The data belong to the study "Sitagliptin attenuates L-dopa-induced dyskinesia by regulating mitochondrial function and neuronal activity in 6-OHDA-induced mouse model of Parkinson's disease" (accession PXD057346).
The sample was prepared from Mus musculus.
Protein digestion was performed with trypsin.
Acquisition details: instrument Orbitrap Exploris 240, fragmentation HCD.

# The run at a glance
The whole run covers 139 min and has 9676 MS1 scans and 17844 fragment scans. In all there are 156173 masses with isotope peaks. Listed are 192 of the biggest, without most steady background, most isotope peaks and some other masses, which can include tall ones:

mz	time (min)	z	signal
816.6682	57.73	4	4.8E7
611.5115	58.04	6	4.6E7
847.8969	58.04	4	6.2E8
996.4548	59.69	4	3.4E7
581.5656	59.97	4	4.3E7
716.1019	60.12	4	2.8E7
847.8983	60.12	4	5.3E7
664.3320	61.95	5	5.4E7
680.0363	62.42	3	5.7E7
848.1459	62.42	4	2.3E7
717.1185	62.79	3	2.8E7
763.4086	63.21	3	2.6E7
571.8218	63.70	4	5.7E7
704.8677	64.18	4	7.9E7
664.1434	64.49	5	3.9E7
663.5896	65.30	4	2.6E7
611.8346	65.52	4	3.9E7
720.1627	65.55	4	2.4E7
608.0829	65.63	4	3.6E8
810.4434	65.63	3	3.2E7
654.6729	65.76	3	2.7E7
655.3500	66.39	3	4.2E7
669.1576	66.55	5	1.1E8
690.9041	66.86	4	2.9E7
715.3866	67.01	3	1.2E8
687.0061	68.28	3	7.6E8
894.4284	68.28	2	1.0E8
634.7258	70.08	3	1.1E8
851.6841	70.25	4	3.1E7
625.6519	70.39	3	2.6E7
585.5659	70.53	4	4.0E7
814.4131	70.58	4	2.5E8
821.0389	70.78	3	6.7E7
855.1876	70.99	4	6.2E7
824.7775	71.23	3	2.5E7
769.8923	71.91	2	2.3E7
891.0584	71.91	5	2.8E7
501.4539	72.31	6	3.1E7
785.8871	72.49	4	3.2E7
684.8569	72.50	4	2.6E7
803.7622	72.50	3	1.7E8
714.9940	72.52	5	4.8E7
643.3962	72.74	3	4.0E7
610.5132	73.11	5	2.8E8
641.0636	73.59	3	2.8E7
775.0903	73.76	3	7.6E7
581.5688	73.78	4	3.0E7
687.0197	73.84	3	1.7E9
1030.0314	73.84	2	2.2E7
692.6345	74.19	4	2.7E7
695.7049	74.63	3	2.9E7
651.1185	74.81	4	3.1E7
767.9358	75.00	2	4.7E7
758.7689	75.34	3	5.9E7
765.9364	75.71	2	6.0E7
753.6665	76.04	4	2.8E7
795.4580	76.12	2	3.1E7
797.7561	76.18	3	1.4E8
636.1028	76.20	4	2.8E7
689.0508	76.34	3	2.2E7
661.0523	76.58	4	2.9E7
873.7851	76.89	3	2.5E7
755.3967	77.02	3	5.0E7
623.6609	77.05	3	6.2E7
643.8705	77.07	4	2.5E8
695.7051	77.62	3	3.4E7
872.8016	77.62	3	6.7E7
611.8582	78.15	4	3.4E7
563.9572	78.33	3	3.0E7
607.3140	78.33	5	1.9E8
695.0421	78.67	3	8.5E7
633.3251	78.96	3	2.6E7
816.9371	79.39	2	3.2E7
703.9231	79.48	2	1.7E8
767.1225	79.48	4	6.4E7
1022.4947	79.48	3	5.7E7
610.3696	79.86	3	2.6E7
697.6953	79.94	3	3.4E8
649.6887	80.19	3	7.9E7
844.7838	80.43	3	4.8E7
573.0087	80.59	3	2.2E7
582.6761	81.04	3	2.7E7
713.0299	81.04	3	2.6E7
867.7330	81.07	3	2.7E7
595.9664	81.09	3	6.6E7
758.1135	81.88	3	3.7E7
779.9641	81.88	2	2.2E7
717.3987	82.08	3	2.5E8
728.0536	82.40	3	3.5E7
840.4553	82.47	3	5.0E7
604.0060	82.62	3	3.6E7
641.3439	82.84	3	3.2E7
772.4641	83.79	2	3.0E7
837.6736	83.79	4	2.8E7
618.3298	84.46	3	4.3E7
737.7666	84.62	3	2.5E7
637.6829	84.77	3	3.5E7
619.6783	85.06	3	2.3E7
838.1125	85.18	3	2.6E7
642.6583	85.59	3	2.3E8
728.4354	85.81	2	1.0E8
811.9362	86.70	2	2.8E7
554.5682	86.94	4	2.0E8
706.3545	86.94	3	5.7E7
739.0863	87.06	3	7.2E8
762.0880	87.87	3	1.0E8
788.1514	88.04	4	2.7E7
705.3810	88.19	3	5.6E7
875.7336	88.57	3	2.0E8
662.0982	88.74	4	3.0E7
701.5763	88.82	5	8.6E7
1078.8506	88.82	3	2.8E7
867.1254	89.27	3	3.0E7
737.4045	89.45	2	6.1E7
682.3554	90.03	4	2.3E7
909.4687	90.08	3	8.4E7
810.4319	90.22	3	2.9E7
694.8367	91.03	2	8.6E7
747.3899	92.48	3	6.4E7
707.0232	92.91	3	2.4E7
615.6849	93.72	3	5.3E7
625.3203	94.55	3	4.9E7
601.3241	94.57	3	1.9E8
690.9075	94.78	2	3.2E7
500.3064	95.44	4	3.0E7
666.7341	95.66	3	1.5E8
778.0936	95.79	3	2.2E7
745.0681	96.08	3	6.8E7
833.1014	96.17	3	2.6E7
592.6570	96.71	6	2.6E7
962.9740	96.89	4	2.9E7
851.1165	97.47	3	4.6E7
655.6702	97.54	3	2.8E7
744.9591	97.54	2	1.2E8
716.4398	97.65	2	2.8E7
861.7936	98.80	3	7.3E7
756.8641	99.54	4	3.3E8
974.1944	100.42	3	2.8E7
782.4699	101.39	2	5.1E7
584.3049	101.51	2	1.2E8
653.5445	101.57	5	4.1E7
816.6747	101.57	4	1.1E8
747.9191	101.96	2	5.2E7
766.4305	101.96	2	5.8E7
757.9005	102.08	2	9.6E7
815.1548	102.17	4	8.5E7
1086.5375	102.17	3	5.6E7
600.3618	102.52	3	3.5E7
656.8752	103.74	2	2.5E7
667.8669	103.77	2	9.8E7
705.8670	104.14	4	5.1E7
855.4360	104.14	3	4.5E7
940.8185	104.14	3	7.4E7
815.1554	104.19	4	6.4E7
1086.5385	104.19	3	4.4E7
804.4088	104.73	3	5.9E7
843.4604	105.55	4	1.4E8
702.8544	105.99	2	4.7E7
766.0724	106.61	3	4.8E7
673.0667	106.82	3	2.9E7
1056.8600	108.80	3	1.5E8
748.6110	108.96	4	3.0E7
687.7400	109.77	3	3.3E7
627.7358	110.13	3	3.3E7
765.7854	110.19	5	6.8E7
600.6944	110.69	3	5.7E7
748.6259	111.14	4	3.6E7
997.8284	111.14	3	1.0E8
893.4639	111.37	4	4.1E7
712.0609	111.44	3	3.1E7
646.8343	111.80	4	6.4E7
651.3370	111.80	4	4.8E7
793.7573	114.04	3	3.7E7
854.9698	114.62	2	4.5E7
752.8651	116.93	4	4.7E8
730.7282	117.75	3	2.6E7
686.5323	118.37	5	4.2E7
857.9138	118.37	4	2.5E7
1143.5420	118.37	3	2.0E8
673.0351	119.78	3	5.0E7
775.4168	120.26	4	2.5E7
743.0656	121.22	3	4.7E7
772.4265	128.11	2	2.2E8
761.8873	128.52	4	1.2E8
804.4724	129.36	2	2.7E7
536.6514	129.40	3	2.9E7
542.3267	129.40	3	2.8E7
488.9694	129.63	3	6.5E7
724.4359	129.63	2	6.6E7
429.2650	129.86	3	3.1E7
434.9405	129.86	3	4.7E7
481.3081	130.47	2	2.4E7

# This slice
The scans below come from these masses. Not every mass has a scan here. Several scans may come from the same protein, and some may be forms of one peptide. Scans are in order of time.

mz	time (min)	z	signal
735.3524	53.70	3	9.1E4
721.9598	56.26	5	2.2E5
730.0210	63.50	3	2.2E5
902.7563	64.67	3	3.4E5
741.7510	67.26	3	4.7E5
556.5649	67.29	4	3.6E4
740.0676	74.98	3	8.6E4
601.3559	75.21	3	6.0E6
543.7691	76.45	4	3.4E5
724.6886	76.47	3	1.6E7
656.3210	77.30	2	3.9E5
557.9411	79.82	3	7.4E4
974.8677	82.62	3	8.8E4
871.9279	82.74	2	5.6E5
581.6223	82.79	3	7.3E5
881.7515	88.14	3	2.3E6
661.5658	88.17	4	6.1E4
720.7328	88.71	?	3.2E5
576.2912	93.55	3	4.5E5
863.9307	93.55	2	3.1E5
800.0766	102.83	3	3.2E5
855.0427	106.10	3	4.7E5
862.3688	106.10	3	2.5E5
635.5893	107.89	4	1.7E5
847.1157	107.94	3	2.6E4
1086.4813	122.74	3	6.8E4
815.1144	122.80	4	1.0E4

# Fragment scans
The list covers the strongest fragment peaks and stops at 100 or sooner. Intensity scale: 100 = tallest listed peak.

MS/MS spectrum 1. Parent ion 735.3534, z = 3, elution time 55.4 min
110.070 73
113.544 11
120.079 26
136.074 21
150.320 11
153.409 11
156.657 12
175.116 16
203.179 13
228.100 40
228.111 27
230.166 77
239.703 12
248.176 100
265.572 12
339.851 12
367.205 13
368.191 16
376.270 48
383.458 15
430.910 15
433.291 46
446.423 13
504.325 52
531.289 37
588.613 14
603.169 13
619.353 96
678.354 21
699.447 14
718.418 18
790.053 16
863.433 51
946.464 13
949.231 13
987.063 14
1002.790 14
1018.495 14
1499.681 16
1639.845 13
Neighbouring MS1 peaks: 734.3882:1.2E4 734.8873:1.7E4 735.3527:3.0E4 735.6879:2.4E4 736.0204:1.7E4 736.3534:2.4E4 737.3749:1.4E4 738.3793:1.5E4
Assignment: [TMT6plex]-VSDFGQM[Oxidation]ASGM[Oxidation]NVDAGK[TMT6plex]
Match probability: 99%
Assignments: immonium F (120.079), whole tag (230.166), y1 (376.270), y2 (433.291), y3 (504.325), b3 (531.289), y4 (619.353), b4 (678.354), y5 (718.418), b6 (863.433), b7-CH4SO (946.464), y8-H2O (1018.495)

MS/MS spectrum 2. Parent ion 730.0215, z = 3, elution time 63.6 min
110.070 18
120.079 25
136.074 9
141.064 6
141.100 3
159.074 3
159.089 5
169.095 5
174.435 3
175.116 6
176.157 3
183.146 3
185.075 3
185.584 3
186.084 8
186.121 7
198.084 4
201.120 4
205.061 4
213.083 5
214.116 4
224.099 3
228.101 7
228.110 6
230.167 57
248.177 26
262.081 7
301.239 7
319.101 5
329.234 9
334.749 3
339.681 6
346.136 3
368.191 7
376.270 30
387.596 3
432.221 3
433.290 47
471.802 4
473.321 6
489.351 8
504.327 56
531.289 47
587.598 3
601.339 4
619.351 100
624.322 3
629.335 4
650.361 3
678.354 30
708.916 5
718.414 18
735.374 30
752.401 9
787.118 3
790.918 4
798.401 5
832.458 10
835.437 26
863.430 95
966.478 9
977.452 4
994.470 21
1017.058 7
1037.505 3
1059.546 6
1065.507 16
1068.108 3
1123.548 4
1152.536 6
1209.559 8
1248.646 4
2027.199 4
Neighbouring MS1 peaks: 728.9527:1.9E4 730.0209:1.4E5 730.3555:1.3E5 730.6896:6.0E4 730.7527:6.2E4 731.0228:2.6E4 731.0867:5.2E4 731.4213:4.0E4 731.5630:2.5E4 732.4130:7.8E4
Relative to scan 1, the neutral mass is about 16.00 Da lighter. Shared peaks include scan 1's b3, b4, b6, y1, y2, y3, y4 and y5.
Assignment: [TMT6plex]-VSDFGQMASGM[Oxidation]NVDAGK[TMT6plex]
Match probability: 99%
Assignments: immonium F (120.079), int AS-H2O (141.064), int AS (159.074), int GQ (186.084), int NV-CO (186.121), int GM[Oxidation] (205.061), int NV (214.116), whole tag (230.167), int M[Oxidation]N (262.081), a1 (301.239), int GM[Oxidation]N (319.101), b1 (329.234), y1 (376.270), y2 (433.290), y3 (504.327), b3 (531.289), y4-H2O (601.339), y4 (619.351), a4 (650.361), b4 (678.354), y5 (718.414), b5 (735.374), y6 (832.458), a6 (835.437), b6 (863.430), a7 (966.478), b7-NH3 (977.452), b7 (994.470), a8 (1037.505), y9-CH4SO (1059.546), b8 (1065.507), y9 (1123.548), b9 (1152.536), b10 (1209.559)

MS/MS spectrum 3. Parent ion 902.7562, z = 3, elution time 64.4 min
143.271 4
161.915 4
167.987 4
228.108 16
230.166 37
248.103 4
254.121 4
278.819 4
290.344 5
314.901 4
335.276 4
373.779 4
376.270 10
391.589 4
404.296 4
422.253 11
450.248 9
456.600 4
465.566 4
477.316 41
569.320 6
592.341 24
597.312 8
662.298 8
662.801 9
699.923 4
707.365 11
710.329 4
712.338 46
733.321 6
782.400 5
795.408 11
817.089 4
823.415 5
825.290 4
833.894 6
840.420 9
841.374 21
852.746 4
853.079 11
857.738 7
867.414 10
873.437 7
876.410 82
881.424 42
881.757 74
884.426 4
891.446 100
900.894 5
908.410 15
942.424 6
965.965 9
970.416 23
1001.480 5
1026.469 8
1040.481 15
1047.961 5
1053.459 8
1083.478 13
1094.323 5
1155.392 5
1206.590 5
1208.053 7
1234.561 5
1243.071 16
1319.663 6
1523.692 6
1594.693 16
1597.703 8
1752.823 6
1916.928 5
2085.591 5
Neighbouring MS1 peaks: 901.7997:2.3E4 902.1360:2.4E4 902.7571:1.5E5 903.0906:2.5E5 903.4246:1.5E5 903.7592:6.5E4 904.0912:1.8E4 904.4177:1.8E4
Assignment: [TMT6plex]-GYFDEEM[Oxidation]NRILSDPSDDTK[TMT6plex]
Match probability: 99%
Assignments: whole tag (230.166), y1 (376.270), a2 (422.253), b2 (450.248), y2 (477.316), a3 (569.320), y3 (592.341), b3 (597.312), y4 (707.365), b4 (712.338), y12²⁺ (795.408), b5 (841.374), y6-H2O (873.437), prec-CH4SO³⁺ (881.424), prec-CH4SO³⁺ M+1 (881.757), y6 (891.446), b13²⁺ (908.410), a6 (942.424), b6 (970.416), b7-CH4SO (1053.459), y9 (1206.590), y10 (1319.663)

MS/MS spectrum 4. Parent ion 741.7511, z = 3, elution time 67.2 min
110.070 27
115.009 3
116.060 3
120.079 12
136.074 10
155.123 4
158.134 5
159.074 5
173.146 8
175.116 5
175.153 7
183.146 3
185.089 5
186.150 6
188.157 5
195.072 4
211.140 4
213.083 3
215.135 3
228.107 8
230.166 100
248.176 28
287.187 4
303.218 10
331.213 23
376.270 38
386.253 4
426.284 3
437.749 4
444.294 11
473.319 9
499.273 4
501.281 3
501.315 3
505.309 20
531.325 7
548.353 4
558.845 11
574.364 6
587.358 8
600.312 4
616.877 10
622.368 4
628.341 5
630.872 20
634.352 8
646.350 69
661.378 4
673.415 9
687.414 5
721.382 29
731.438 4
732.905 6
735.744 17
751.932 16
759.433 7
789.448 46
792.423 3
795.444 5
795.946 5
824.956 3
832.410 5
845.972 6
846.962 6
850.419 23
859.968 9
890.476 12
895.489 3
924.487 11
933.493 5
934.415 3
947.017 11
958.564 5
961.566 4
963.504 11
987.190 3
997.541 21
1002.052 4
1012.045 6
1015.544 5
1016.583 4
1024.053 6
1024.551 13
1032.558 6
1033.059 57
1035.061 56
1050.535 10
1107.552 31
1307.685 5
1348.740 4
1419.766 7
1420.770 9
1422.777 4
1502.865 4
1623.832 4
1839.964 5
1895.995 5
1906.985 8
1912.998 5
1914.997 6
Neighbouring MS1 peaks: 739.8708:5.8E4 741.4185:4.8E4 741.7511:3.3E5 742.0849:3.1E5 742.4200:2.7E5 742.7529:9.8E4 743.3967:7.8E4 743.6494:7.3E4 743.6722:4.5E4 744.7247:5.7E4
Assignment: [TMT6plex]-TLSDLK[TMT6plex]GSIESEEK[TMT6plex]
Match probability: 99%
Assignments: whole tag (230.166), a1 (303.218), b1 (331.213), y1 (376.270), b2-H2O (426.284), b2 (444.294), y2 (505.309), b3 (531.325), b6²⁺ (558.845), b7²⁺ (587.358), b4-H2O (628.341), b8²⁺ (630.872), y3 (634.352), b4 (646.350), b9²⁺ (687.414), y4 (721.382), a5 (731.438), y9²⁺ (732.905), prec-H2O³⁺ (735.744), b10²⁺ (751.932), b5 (759.433), y10²⁺ (789.448), b11²⁺ (795.444), b11²⁺ M+1 (795.946), y5-H2O (832.410), y11²⁺ (846.962), y5 (850.419), b12²⁺ (859.968), y12²⁺ (890.476), b13²⁺ (924.487), y13²⁺ (947.017), y6 (963.504), y7 (1050.535), y8 (1107.552), b10 (1502.865)

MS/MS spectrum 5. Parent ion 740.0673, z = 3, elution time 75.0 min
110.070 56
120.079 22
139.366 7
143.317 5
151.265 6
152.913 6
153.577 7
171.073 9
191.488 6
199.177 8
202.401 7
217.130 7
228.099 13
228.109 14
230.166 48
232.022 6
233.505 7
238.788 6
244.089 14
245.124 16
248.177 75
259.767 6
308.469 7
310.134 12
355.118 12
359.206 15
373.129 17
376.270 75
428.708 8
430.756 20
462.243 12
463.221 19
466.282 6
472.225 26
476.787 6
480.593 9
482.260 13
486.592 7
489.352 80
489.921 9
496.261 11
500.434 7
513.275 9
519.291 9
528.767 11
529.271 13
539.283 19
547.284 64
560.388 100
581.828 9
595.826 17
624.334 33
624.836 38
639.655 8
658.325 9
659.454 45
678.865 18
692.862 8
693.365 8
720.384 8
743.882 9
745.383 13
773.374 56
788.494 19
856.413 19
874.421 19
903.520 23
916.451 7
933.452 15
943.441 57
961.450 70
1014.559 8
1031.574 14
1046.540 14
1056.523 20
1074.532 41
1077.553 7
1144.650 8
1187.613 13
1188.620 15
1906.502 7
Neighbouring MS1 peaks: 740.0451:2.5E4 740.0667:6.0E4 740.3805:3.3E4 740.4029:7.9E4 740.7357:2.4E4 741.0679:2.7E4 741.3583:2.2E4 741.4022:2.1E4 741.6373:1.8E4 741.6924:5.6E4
Assignment: [TMT6plex]-ETSPETSLIQDEVALK[TMT6plex]
Match probability: 99%
Assignments: whole tag (230.166), int QD (244.089), int QDE-H2O (355.118), b1 (359.206), int QDE (373.129), y1 (376.270), y2 (489.352), a3 (519.291), b3-H2O (529.271), b3 (547.284), y3 (560.388), y4 (659.454), a5 (745.383), b5 (773.374), y5 (788.494), b6-H2O (856.413), b6 (874.421), y6 (903.520), a7 (933.452), b7-H2O (943.441), b7 (961.450), y7 (1031.574), a8 (1046.540), b8-H2O (1056.523), b8 (1074.532), y8 (1144.650), b9 (1187.613), b9 M+1 (1188.620)

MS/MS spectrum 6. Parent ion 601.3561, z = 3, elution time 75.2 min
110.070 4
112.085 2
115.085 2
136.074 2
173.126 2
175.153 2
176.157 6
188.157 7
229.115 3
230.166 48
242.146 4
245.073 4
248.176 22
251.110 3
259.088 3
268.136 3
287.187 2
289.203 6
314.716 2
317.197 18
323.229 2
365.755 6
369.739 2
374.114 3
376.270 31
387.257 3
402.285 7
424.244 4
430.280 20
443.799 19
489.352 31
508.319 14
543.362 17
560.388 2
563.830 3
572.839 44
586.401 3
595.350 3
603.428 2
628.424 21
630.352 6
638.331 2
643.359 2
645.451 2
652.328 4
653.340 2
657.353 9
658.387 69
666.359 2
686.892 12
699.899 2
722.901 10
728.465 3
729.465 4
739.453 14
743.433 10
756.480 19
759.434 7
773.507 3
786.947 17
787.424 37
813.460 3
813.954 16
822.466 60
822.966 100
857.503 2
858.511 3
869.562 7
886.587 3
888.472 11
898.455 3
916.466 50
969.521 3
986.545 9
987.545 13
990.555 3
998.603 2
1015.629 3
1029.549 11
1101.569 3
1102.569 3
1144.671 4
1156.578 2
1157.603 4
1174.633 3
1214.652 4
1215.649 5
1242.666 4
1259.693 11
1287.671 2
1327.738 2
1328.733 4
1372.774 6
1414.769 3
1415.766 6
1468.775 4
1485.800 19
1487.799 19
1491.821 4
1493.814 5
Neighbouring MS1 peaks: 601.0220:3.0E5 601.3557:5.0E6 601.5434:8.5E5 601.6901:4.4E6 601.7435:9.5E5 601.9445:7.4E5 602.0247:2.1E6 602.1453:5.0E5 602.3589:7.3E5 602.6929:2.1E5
Assignment: [TMT6plex]-SILDEELQRLK[TMT6plex]
Match probability: 99%
Assignments: immonium R-NH3 (112.085), int LD (229.115), whole tag (230.166), int LQ (242.146), int DE (245.073), int EE (259.088), a1 (289.203), y3-NH3²⁺ (314.716), b1 (317.197), y3²⁺ (323.229), int DEE (374.114), y1 (376.270), y4²⁺ (387.257), a2 (402.285), b2 (430.280), y5²⁺ (443.799), y2 (489.352), y6²⁺ (508.319), b3 (543.362), y7-H2O²⁺ (563.830), y7²⁺ (572.839), prec-H2O³⁺ (595.350), y3-NH3 (628.424), y8²⁺ (630.352), y3 (645.451), b9²⁺ (657.353), b4 (658.387), y9²⁺ (686.892), y10²⁺ (743.433), y4-NH3 (756.480), a5 (759.434), y4 (773.507), b5 (787.424), y5-NH3 (869.562), y5 (886.587), a6 (888.472), b6-H2O (898.455), b6 (916.466), y6-NH3 (998.603), y6 (1015.629), b7 (1029.549), y7 (1144.671), b8 (1157.603), y8-NH3 (1242.666), y8 (1259.693), y9 (1372.774)

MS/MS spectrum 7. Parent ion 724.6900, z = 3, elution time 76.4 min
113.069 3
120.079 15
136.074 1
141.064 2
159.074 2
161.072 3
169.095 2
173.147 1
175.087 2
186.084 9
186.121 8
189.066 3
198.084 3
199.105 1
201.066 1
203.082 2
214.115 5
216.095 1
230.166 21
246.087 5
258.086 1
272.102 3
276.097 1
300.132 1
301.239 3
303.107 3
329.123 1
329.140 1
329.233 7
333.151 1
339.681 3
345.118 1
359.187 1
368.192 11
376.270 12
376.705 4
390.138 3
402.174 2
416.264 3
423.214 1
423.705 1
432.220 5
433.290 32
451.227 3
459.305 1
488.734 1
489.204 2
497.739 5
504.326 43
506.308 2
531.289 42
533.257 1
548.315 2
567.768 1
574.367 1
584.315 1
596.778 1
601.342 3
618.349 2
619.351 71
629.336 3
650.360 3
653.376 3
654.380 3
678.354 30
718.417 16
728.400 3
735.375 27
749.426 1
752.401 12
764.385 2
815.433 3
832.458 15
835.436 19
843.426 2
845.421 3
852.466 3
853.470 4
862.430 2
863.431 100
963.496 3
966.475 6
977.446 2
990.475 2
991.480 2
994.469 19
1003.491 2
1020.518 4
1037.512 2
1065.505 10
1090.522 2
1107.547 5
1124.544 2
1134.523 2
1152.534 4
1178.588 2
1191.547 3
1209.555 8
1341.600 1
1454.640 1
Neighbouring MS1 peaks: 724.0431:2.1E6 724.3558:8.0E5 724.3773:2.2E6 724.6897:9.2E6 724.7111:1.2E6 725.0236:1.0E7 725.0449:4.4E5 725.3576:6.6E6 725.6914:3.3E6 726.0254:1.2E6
Compared with scan 2, the neutral mass is about 15.99 Da lighter. The peaks in common include that scan's b9, b10, y1, y2, y3, y4, y5 and y6. Moved by the same mass: scan 2's y9 to 1107.547.
Assignment: [TMT6plex]-VSDFGQMASGMNVDAGK[TMT6plex]
Match probability: 99%
Assignments: immonium F (120.079), int AS-H2O (141.064), int AS (159.074), int GM-CO (161.072), int MA-CO (175.087), int GQ (186.084), int NV-CO (186.121), int GM (189.066), int ASG-H2O (198.084), int MA (203.082), int NV (214.115), int ASG (216.095), whole tag (230.166), int MN (246.087), int SGM-H2O (258.086), int SGM (276.097), a1 (301.239), int GMN (303.107), int NVD (329.140), b1 (329.233), int FGQ (333.151), y1 (376.270), int SGMN (390.138), int GMNV (402.174), b2 (416.264), y2 (433.290), y3 (504.326), b3 (531.289), y4-H2O (601.342), y4 (619.351), a4 (650.360), b4 (678.354), y5 (718.417), b5 (735.375), y6-NH3 (815.433), y6 (832.458), a6 (835.436), b6-H2O (845.421), b6 (863.431), y7 (963.496), a7 (966.475), b7-NH3 (977.446), b7 (994.469), y8-NH3 (1003.491), y8 (1020.518), a8 (1037.512), b8 (1065.505), y9-NH3 (1090.522), y9 (1107.547), a9 (1124.544), b9-H2O (1134.523), b9 (1152.534), y10 (1178.588), b10-H2O (1191.547), b10 (1209.555), b12 (1454.640)

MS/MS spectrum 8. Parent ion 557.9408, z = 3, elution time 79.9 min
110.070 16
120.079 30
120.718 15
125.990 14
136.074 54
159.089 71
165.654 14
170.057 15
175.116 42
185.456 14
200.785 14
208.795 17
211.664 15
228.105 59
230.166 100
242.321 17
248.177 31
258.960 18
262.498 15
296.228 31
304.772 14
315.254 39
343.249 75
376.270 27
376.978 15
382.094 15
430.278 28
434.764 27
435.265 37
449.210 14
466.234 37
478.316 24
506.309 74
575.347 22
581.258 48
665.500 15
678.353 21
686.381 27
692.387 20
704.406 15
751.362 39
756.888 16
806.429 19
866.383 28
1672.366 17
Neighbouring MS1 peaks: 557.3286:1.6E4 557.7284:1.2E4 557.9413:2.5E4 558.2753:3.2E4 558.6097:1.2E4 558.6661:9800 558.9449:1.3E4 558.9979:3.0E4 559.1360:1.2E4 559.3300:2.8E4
Assignment: [TMT6plex]-IYWNDGLDQYR
Match probability: 99%
Assignments: immonium Y (136.074), immonium W (159.089), y1 (175.116), whole tag (230.166), a1 (315.254), b1 (343.249), y3-NH3 (449.210), y3 (466.234), a2 (478.316), b2 (506.309), y4 (581.258), b3 (692.387), y6 (751.362), b4 (806.429), y7 (866.383)

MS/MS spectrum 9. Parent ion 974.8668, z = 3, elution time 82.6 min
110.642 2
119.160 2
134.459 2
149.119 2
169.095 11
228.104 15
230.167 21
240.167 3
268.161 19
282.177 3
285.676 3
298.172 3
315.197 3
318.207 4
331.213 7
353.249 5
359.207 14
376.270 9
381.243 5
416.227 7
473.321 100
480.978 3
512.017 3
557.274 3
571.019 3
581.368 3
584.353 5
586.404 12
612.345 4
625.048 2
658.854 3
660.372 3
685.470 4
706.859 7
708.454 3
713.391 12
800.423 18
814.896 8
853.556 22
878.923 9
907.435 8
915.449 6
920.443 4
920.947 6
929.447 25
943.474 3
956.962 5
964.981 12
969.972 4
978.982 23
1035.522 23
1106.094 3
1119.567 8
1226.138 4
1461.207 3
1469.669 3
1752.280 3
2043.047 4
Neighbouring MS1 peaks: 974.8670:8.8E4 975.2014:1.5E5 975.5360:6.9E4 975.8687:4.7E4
Assignment: [TMT6plex]-EGPVTSPPFRDSEQTVIPAVIPK[TMT6plex]
Match probability: 99%
Assignments: int PA (169.095), whole tag (230.167), int PAV (268.161), int IPA (282.177), int PVT (298.172), a1 (331.213), b1 (359.207), y1 (376.270), int VIPA (381.243), b2 (416.227), y2 (473.321), a4 (584.353), y3 (586.404), b4 (612.345), y4 (685.470), b11²⁺ (706.859), b5 (713.391), b6 (800.423), b13²⁺ (814.896), y6 (853.556), b14²⁺ (878.923), b15-H2O²⁺ (920.443), b15-H2O²⁺ M+1 (920.947), b15²⁺ (929.447), b16-H2O²⁺ (969.972), b16²⁺ (978.982), b17²⁺ (1035.522), b19²⁺ (1119.567)

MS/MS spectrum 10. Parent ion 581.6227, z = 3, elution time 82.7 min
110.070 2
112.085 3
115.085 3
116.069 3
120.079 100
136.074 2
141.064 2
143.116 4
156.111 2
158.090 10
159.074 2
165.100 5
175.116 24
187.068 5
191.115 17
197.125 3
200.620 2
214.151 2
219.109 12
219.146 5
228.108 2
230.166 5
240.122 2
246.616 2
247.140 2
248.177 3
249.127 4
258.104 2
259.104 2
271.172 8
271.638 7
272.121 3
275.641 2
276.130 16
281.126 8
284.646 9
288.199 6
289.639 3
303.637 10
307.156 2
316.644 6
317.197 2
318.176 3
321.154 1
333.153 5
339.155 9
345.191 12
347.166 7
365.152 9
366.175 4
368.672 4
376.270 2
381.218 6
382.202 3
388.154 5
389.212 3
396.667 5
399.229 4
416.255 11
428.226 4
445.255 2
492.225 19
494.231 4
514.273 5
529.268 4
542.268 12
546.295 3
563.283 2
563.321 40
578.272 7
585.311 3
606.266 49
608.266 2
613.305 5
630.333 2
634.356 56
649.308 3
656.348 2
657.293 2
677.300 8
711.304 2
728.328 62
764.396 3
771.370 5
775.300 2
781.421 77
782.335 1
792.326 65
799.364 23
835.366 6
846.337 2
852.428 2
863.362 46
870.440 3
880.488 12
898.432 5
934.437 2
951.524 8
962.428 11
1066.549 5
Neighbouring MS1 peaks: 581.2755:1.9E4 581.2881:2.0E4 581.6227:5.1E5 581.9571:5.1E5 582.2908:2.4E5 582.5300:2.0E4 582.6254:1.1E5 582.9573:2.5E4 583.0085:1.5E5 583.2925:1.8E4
Assignment: [TMT6plex]-DM[Oxidation]NADAVFAFQLR
Match probability: 99%
Assignments: immonium R-NH3 (112.085), immonium F (120.079), y1-NH3 (158.090), int AD-CO (159.074), y1 (175.116), int AD (187.068), int FA-CO (191.115), int FA (219.109), int VF-CO (219.146), whole tag (230.166), int VF (247.140), int ADA (258.104), y2-NH3 (271.172), int FQ (276.130), y2 (288.199), a1 (317.197), int AVF (318.176), b1 (345.191), int AFQ (347.166), int FAF (366.175), int FQL (389.212), y3-NH3 (399.229), y3 (416.255), b2-CH4SO (428.226), b2 (492.225), int FAFQ (494.231), b3-CH4SO (542.268), y4-NH3 (546.295), y4 (563.321), a3 (578.272), b3 (606.266), b4-CH4SO (613.305), y5 (634.356), a4 (649.308), b4 (677.300), b5-CH4SO (728.328), y6-NH3 (764.396), b5-NH3 (775.300), y6 (781.421), b5 (792.326), b6-CH4SO (799.364), a6 (835.366), b6-NH3 (846.337), b6 (863.362), y7 (880.488), b7-CH4SO (898.432), a7 (934.437), y8 (951.524), b7 (962.428), y9 (1066.549)

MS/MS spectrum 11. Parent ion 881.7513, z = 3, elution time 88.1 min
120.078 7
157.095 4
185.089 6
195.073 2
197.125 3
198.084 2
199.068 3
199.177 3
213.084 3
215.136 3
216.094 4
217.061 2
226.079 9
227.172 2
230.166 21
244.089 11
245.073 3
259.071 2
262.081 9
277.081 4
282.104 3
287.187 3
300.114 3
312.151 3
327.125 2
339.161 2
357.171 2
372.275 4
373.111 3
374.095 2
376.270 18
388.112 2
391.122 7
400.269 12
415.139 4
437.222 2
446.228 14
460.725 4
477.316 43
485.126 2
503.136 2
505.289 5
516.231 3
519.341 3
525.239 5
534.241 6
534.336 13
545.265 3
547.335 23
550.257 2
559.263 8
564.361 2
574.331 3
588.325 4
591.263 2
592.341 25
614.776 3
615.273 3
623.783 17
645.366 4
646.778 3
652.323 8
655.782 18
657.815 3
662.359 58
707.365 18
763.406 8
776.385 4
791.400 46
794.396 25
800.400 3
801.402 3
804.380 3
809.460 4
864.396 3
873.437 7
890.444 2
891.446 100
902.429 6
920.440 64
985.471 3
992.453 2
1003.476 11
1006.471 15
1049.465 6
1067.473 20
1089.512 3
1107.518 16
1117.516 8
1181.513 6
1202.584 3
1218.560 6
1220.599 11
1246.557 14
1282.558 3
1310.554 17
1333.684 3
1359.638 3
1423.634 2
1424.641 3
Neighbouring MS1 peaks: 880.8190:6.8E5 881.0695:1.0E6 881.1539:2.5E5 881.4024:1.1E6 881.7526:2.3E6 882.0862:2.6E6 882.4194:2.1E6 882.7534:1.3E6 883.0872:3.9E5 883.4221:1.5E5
Assignment: [TMT6plex]-GLFDEEM[Oxidation]NEILTDPSDDTK[TMT6plex]
Match probability: 99%
Assignments: immonium F (120.078), int PS-CO (157.095), int PS (185.089), int LT-H2O (197.125), int IL-CO (199.177), int DP (213.084), int LT (215.136), int NE-CO (216.094), int NE-H2O (226.079), int IL (227.172), whole tag (230.166), int NE (244.089), int DE (245.073), int EM[Oxidation]-H2O (259.071), int M[Oxidation]N (262.081), int EM[Oxidation] (277.081), int DPS-H2O (282.104), b1 (287.187), int DPS (300.114), int NEI-H2O (339.161), int NEI (357.171), a2 (372.275), int EM[Oxidation]N-H2O (373.111), y1 (376.270), int EM[Oxidation]N (391.122), b2 (400.269), int DPSD (415.139), y6-H2O²⁺ (437.222), y6²⁺ (446.228), y2 (477.316), a3 (519.341), b3 (547.335), y3-H2O (574.331), y3 (592.341), b4 (662.359), y4 (707.365), a5 (763.406), y5-H2O (776.385), b5 (791.400), y5 (794.396), y6-H2O (873.437), y6 (891.446), b6-H2O (902.429), b6 (920.440), b7-CH4SO (1003.476), y7 (1006.471), b7-H2O (1049.465), b7 (1067.473), y8-H2O (1089.512), y8 (1107.518), b8-CH4SO (1117.516), b8 (1181.513), y9-H2O (1202.584), y9 (1220.599), b9-CH4SO (1246.557), a9 (1282.558), b9 (1310.554), y10 (1333.684), b10-CH4SO (1359.638), b10 (1423.634), b10 M+1 (1424.641)

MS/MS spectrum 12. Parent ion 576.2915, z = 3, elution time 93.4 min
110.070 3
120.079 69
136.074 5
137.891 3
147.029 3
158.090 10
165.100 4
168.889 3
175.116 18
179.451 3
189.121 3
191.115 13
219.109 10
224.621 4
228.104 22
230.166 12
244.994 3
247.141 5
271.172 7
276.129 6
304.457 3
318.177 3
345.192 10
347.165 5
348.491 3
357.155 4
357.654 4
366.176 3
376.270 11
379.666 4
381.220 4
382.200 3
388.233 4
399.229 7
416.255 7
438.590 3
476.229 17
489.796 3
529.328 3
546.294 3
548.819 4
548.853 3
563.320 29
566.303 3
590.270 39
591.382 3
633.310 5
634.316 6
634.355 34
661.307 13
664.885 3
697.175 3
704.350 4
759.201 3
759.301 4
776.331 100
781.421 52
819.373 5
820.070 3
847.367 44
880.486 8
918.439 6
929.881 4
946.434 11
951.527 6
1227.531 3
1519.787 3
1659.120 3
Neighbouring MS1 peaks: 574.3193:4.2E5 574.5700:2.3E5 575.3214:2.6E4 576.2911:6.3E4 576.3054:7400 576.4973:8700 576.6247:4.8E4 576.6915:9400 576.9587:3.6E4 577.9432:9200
Compared with scan 10, this peptide measures about 15.99 Da lighter. Shared peaks include that scan's b1, y1, y3, y4, y5, y6, y7 and y8. Moved by the same mass: that scan's b2 to 476.229, b3 to 590.270, b4 to 661.307, b5 to 776.331, b6 to 847.367.
Assignment: [TMT6plex]-DMNADAVFAFQLR
Match probability: 99%
Assignments: immonium F (120.079), y1-NH3 (158.090), y1 (175.116), int FA-CO (191.115), int FA (219.109), whole tag (230.166), int VF (247.141), y2-NH3 (271.172), int FQ (276.129), int AVF (318.177), b1 (345.192), int AFQ (347.165), int FAF (366.176), y3-NH3 (399.229), y3 (416.255), b2 (476.229), y4-NH3 (546.294), y4 (563.320), b3 (590.270), a4 (633.310), y5 (634.355), b4 (661.307), b5-NH3 (759.301), b5 (776.331), y6 (781.421), a6 (819.373), b6 (847.367), y7 (880.486), a7 (918.439), b7 (946.434), y8 (951.527)

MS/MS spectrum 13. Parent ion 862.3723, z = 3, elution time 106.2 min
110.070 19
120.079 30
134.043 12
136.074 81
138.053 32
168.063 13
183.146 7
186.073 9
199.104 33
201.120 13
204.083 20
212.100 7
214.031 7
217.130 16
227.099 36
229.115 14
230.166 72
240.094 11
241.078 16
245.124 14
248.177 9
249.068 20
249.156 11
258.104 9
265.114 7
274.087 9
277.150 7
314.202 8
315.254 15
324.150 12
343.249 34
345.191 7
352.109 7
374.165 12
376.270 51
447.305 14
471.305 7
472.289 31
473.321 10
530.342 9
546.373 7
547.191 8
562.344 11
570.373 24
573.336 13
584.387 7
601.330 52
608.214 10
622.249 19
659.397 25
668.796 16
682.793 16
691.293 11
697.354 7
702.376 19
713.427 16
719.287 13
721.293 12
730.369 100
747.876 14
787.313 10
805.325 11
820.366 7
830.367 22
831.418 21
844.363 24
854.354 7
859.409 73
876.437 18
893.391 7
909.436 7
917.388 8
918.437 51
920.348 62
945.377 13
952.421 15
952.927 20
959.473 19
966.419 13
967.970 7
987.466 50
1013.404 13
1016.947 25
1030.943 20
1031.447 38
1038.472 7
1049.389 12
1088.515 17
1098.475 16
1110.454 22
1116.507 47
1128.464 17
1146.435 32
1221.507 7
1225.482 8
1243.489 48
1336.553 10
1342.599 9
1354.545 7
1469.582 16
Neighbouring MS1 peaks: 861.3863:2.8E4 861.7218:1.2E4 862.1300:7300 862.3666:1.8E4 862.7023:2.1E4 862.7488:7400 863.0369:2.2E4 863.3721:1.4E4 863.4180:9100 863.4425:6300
Assignment: unidentified

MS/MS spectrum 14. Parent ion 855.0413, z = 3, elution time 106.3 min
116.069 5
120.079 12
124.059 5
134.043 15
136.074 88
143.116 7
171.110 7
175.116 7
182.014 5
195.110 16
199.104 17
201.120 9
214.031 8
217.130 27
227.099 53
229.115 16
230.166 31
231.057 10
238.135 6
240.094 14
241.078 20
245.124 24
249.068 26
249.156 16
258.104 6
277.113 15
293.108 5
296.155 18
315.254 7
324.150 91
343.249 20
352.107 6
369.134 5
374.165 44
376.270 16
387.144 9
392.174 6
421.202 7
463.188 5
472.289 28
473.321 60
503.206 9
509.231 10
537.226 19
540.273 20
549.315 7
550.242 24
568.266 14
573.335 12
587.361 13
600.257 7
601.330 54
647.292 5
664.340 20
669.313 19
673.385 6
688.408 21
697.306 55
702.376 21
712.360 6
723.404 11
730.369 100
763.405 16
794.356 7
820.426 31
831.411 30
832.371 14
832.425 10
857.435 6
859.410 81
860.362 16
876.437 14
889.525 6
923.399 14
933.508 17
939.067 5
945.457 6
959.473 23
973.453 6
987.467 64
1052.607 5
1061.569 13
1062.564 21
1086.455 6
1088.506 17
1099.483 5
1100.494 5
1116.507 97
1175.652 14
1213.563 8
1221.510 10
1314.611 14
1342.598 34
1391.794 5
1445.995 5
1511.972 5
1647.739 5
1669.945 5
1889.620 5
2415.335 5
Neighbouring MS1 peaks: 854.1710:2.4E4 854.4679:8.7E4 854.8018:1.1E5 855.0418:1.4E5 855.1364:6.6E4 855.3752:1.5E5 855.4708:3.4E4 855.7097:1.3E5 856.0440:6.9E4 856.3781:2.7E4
Assignment: [TMT6plex]-IEEEEQEPEPPEPFEYIDD
Match probability: 99%
Assignments: immonium F (120.079), y1 (134.043), immonium Y (136.074), whole tag (230.166), y2-H2O (231.057), y2 (249.068), a1 (315.254), int PEP (324.150), b1 (343.249), int EEQ-H2O (369.134), int EPF (374.165), int EEQ (387.144), int YID (392.174), int PEPP (421.202), b2 (472.289), int EPFE (503.206), int PFEY (537.226), int PEPPE (550.242), int PPEPF (568.266), a3 (573.335), int PEPFE (600.257), b3 (601.330), int PEPPEP (647.292), int PPEPFE (697.306), a4 (702.376), b4-H2O (712.360), b4 (730.369), a5 (831.411), b5 (859.410), a6 (959.473), b6 (987.467), a7 (1088.506), b7-NH3 (1099.483), b7-NH3 M+1 (1100.494), b7 (1116.507), b8 (1213.563), y10 (1221.510), a9 (1314.611), b9 (1342.598), b12-H2O (1647.739)

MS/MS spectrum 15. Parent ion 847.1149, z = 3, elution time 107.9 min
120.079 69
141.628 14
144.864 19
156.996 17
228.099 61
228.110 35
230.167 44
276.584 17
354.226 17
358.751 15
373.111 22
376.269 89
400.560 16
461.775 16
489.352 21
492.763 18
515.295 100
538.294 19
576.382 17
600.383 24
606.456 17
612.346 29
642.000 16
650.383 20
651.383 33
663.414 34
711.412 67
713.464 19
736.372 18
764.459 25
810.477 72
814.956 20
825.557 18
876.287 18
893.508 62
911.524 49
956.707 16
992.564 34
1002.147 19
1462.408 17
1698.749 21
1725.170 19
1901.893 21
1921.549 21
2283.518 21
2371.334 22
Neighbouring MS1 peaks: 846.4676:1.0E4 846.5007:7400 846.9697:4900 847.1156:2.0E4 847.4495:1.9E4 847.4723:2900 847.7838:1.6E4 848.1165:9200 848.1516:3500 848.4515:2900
Assignment: [TMT6plex]-VADPVVTFC[Carbamidomethyl]ETVVETSSLK[TMT6plex]
Match probability: 99%
Assignments: immonium F (120.079), whole tag (230.167), y1 (376.269), y2 (489.352), b3 (515.295), y3 (576.382), b4 (612.346), y4 (663.414), b5 (711.412), y5 (764.459), b6 (810.477), y6 (893.508), b7 (911.524), y7 (992.564)

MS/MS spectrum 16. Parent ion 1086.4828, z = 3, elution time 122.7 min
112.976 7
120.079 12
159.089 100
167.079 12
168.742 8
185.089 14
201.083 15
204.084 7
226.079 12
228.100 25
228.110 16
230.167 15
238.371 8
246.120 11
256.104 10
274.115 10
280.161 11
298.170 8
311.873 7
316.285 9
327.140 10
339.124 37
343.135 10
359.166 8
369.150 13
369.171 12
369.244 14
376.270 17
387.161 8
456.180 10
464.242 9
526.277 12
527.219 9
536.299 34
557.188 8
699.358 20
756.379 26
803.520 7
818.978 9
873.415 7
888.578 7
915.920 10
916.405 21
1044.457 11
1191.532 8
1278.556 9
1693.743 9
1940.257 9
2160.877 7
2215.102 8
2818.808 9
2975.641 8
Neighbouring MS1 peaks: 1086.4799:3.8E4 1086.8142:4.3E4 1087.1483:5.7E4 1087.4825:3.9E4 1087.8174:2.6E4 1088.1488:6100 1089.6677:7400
Assignment: [Acetyl]-ASWSAPSPSLVEYFEGQTSFQC[Carbamidomethyl]GYC[Carbamidomethyl]K[TMT6plex]
Match probability: 90%
Assignments: immonium F (120.079), immonium W (159.089), int PS-H2O (167.079), int PS (185.089), b2 (201.083), whole tag (230.167), int SW-CO (246.120), int SW-H2O (256.104), int SW (274.115), int PSL-H2O (280.161), int PSL (298.170), a3 (359.166), b3-H2O (369.150), int PSPS (369.171), y1 (376.270), b3 (387.161), b4-H2O (456.180), int PSLVE (526.277), b5-H2O (527.219), y2 (536.299), y3 (699.358), y4 (756.379), y5 (916.405), y6 (1044.457), y7 (1191.532), y8 (1278.556), b15 (1693.743)

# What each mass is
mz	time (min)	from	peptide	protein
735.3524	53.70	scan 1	[TMT6plex]-VSDFGQM[Oxidation]ASGM[Oxidation]NVDAGK[TMT6plex]	Map2
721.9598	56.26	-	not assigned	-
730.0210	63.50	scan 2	[TMT6plex]-VSDFGQMASGM[Oxidation]NVDAGK[TMT6plex]	Map2
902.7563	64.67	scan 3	[TMT6plex]-GYFDEEM[Oxidation]NRILSDPSDDTK[TMT6plex]	Plec
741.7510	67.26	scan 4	[TMT6plex]-TLSDLK[TMT6plex]GSIESEEK[TMT6plex]	Ate1
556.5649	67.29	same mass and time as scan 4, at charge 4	[TMT6plex]-TLSDLK[TMT6plex]GSIESEEK[TMT6plex]	Ate1
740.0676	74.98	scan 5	[TMT6plex]-ETSPETSLIQDEVALK[TMT6plex]	Map2
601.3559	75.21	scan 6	[TMT6plex]-SILDEELQRLK[TMT6plex]	Plec
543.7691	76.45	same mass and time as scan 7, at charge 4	[TMT6plex]-VSDFGQMASGMNVDAGK[TMT6plex]	Map2
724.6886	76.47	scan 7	[TMT6plex]-VSDFGQMASGMNVDAGK[TMT6plex]	Map2
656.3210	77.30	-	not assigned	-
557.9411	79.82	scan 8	[TMT6plex]-IYWNDGLDQYR	Papss1
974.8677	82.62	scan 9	[TMT6plex]-EGPVTSPPFRDSEQTVIPAVIPK[TMT6plex]	Wnk1
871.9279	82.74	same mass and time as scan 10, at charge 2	[TMT6plex]-DM[Oxidation]NADAVFAFQLR	Papss1 (or a close relative)
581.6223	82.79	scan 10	[TMT6plex]-DM[Oxidation]NADAVFAFQLR	Papss1 (or a close relative)
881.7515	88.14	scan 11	[TMT6plex]-GLFDEEM[Oxidation]NEILTDPSDDTK[TMT6plex]	Plec
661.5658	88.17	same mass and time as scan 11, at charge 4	[TMT6plex]-GLFDEEM[Oxidation]NEILTDPSDDTK[TMT6plex]	Plec
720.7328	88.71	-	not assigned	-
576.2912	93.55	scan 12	[TMT6plex]-DMNADAVFAFQLR	Papss1 (or a close relative)
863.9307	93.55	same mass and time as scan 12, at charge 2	[TMT6plex]-DMNADAVFAFQLR	Papss1 (or a close relative)
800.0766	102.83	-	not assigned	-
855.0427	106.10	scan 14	[TMT6plex]-IEEEEQEPEPPEPFEYIDD	Psmd1
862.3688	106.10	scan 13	not assigned	-
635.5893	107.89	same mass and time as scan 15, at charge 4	[TMT6plex]-VADPVVTFC[Carbamidomethyl]ETVVETSSLK[TMT6plex]	Eftud2
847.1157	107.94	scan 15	[TMT6plex]-VADPVVTFC[Carbamidomethyl]ETVVETSSLK[TMT6plex]	Eftud2
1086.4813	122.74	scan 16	[Acetyl]-ASWSAPSPSLVEYFEGQTSFQC[Carbamidomethyl]GYC[Carbamidomethyl]K[TMT6plex]	Ate1
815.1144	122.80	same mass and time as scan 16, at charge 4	[Acetyl]-ASWSAPSPSLVEYFEGQTSFQC[Carbamidomethyl]GYC[Carbamidomethyl]K[TMT6plex]	Ate1

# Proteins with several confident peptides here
- Scans 1, 2, 5 and 7: 2 peptides of Microtubule-associated protein 2 (Map2, P20357). These scans cover residues 1056-1072 and 1159-1174 of its 1828 residues.
- Scans 3, 6 and 11: 3 peptides of Plectin (Plec, Q9QXS1). These scans cover residues 2348-2358, 2977-2995 and 4214-4232 of its 4691 residues.
- Scans 4 and 16: 2 peptides of Arginyl-tRNA--protein transferase 1 (Ate1, Q9Z2A5). These scans cover residues 2-27 and 142-155 of its 516 residues.
- Scans 8, 10 and 12: 2 peptides of Bifunctional 3'-phosphoadenosine 5'-phosphosulfate synthase 1 (Papss1, Q60967). These scans cover residues 387-397 and 409-421 of its 624 residues. 1 of the peptides could also come from a close relative.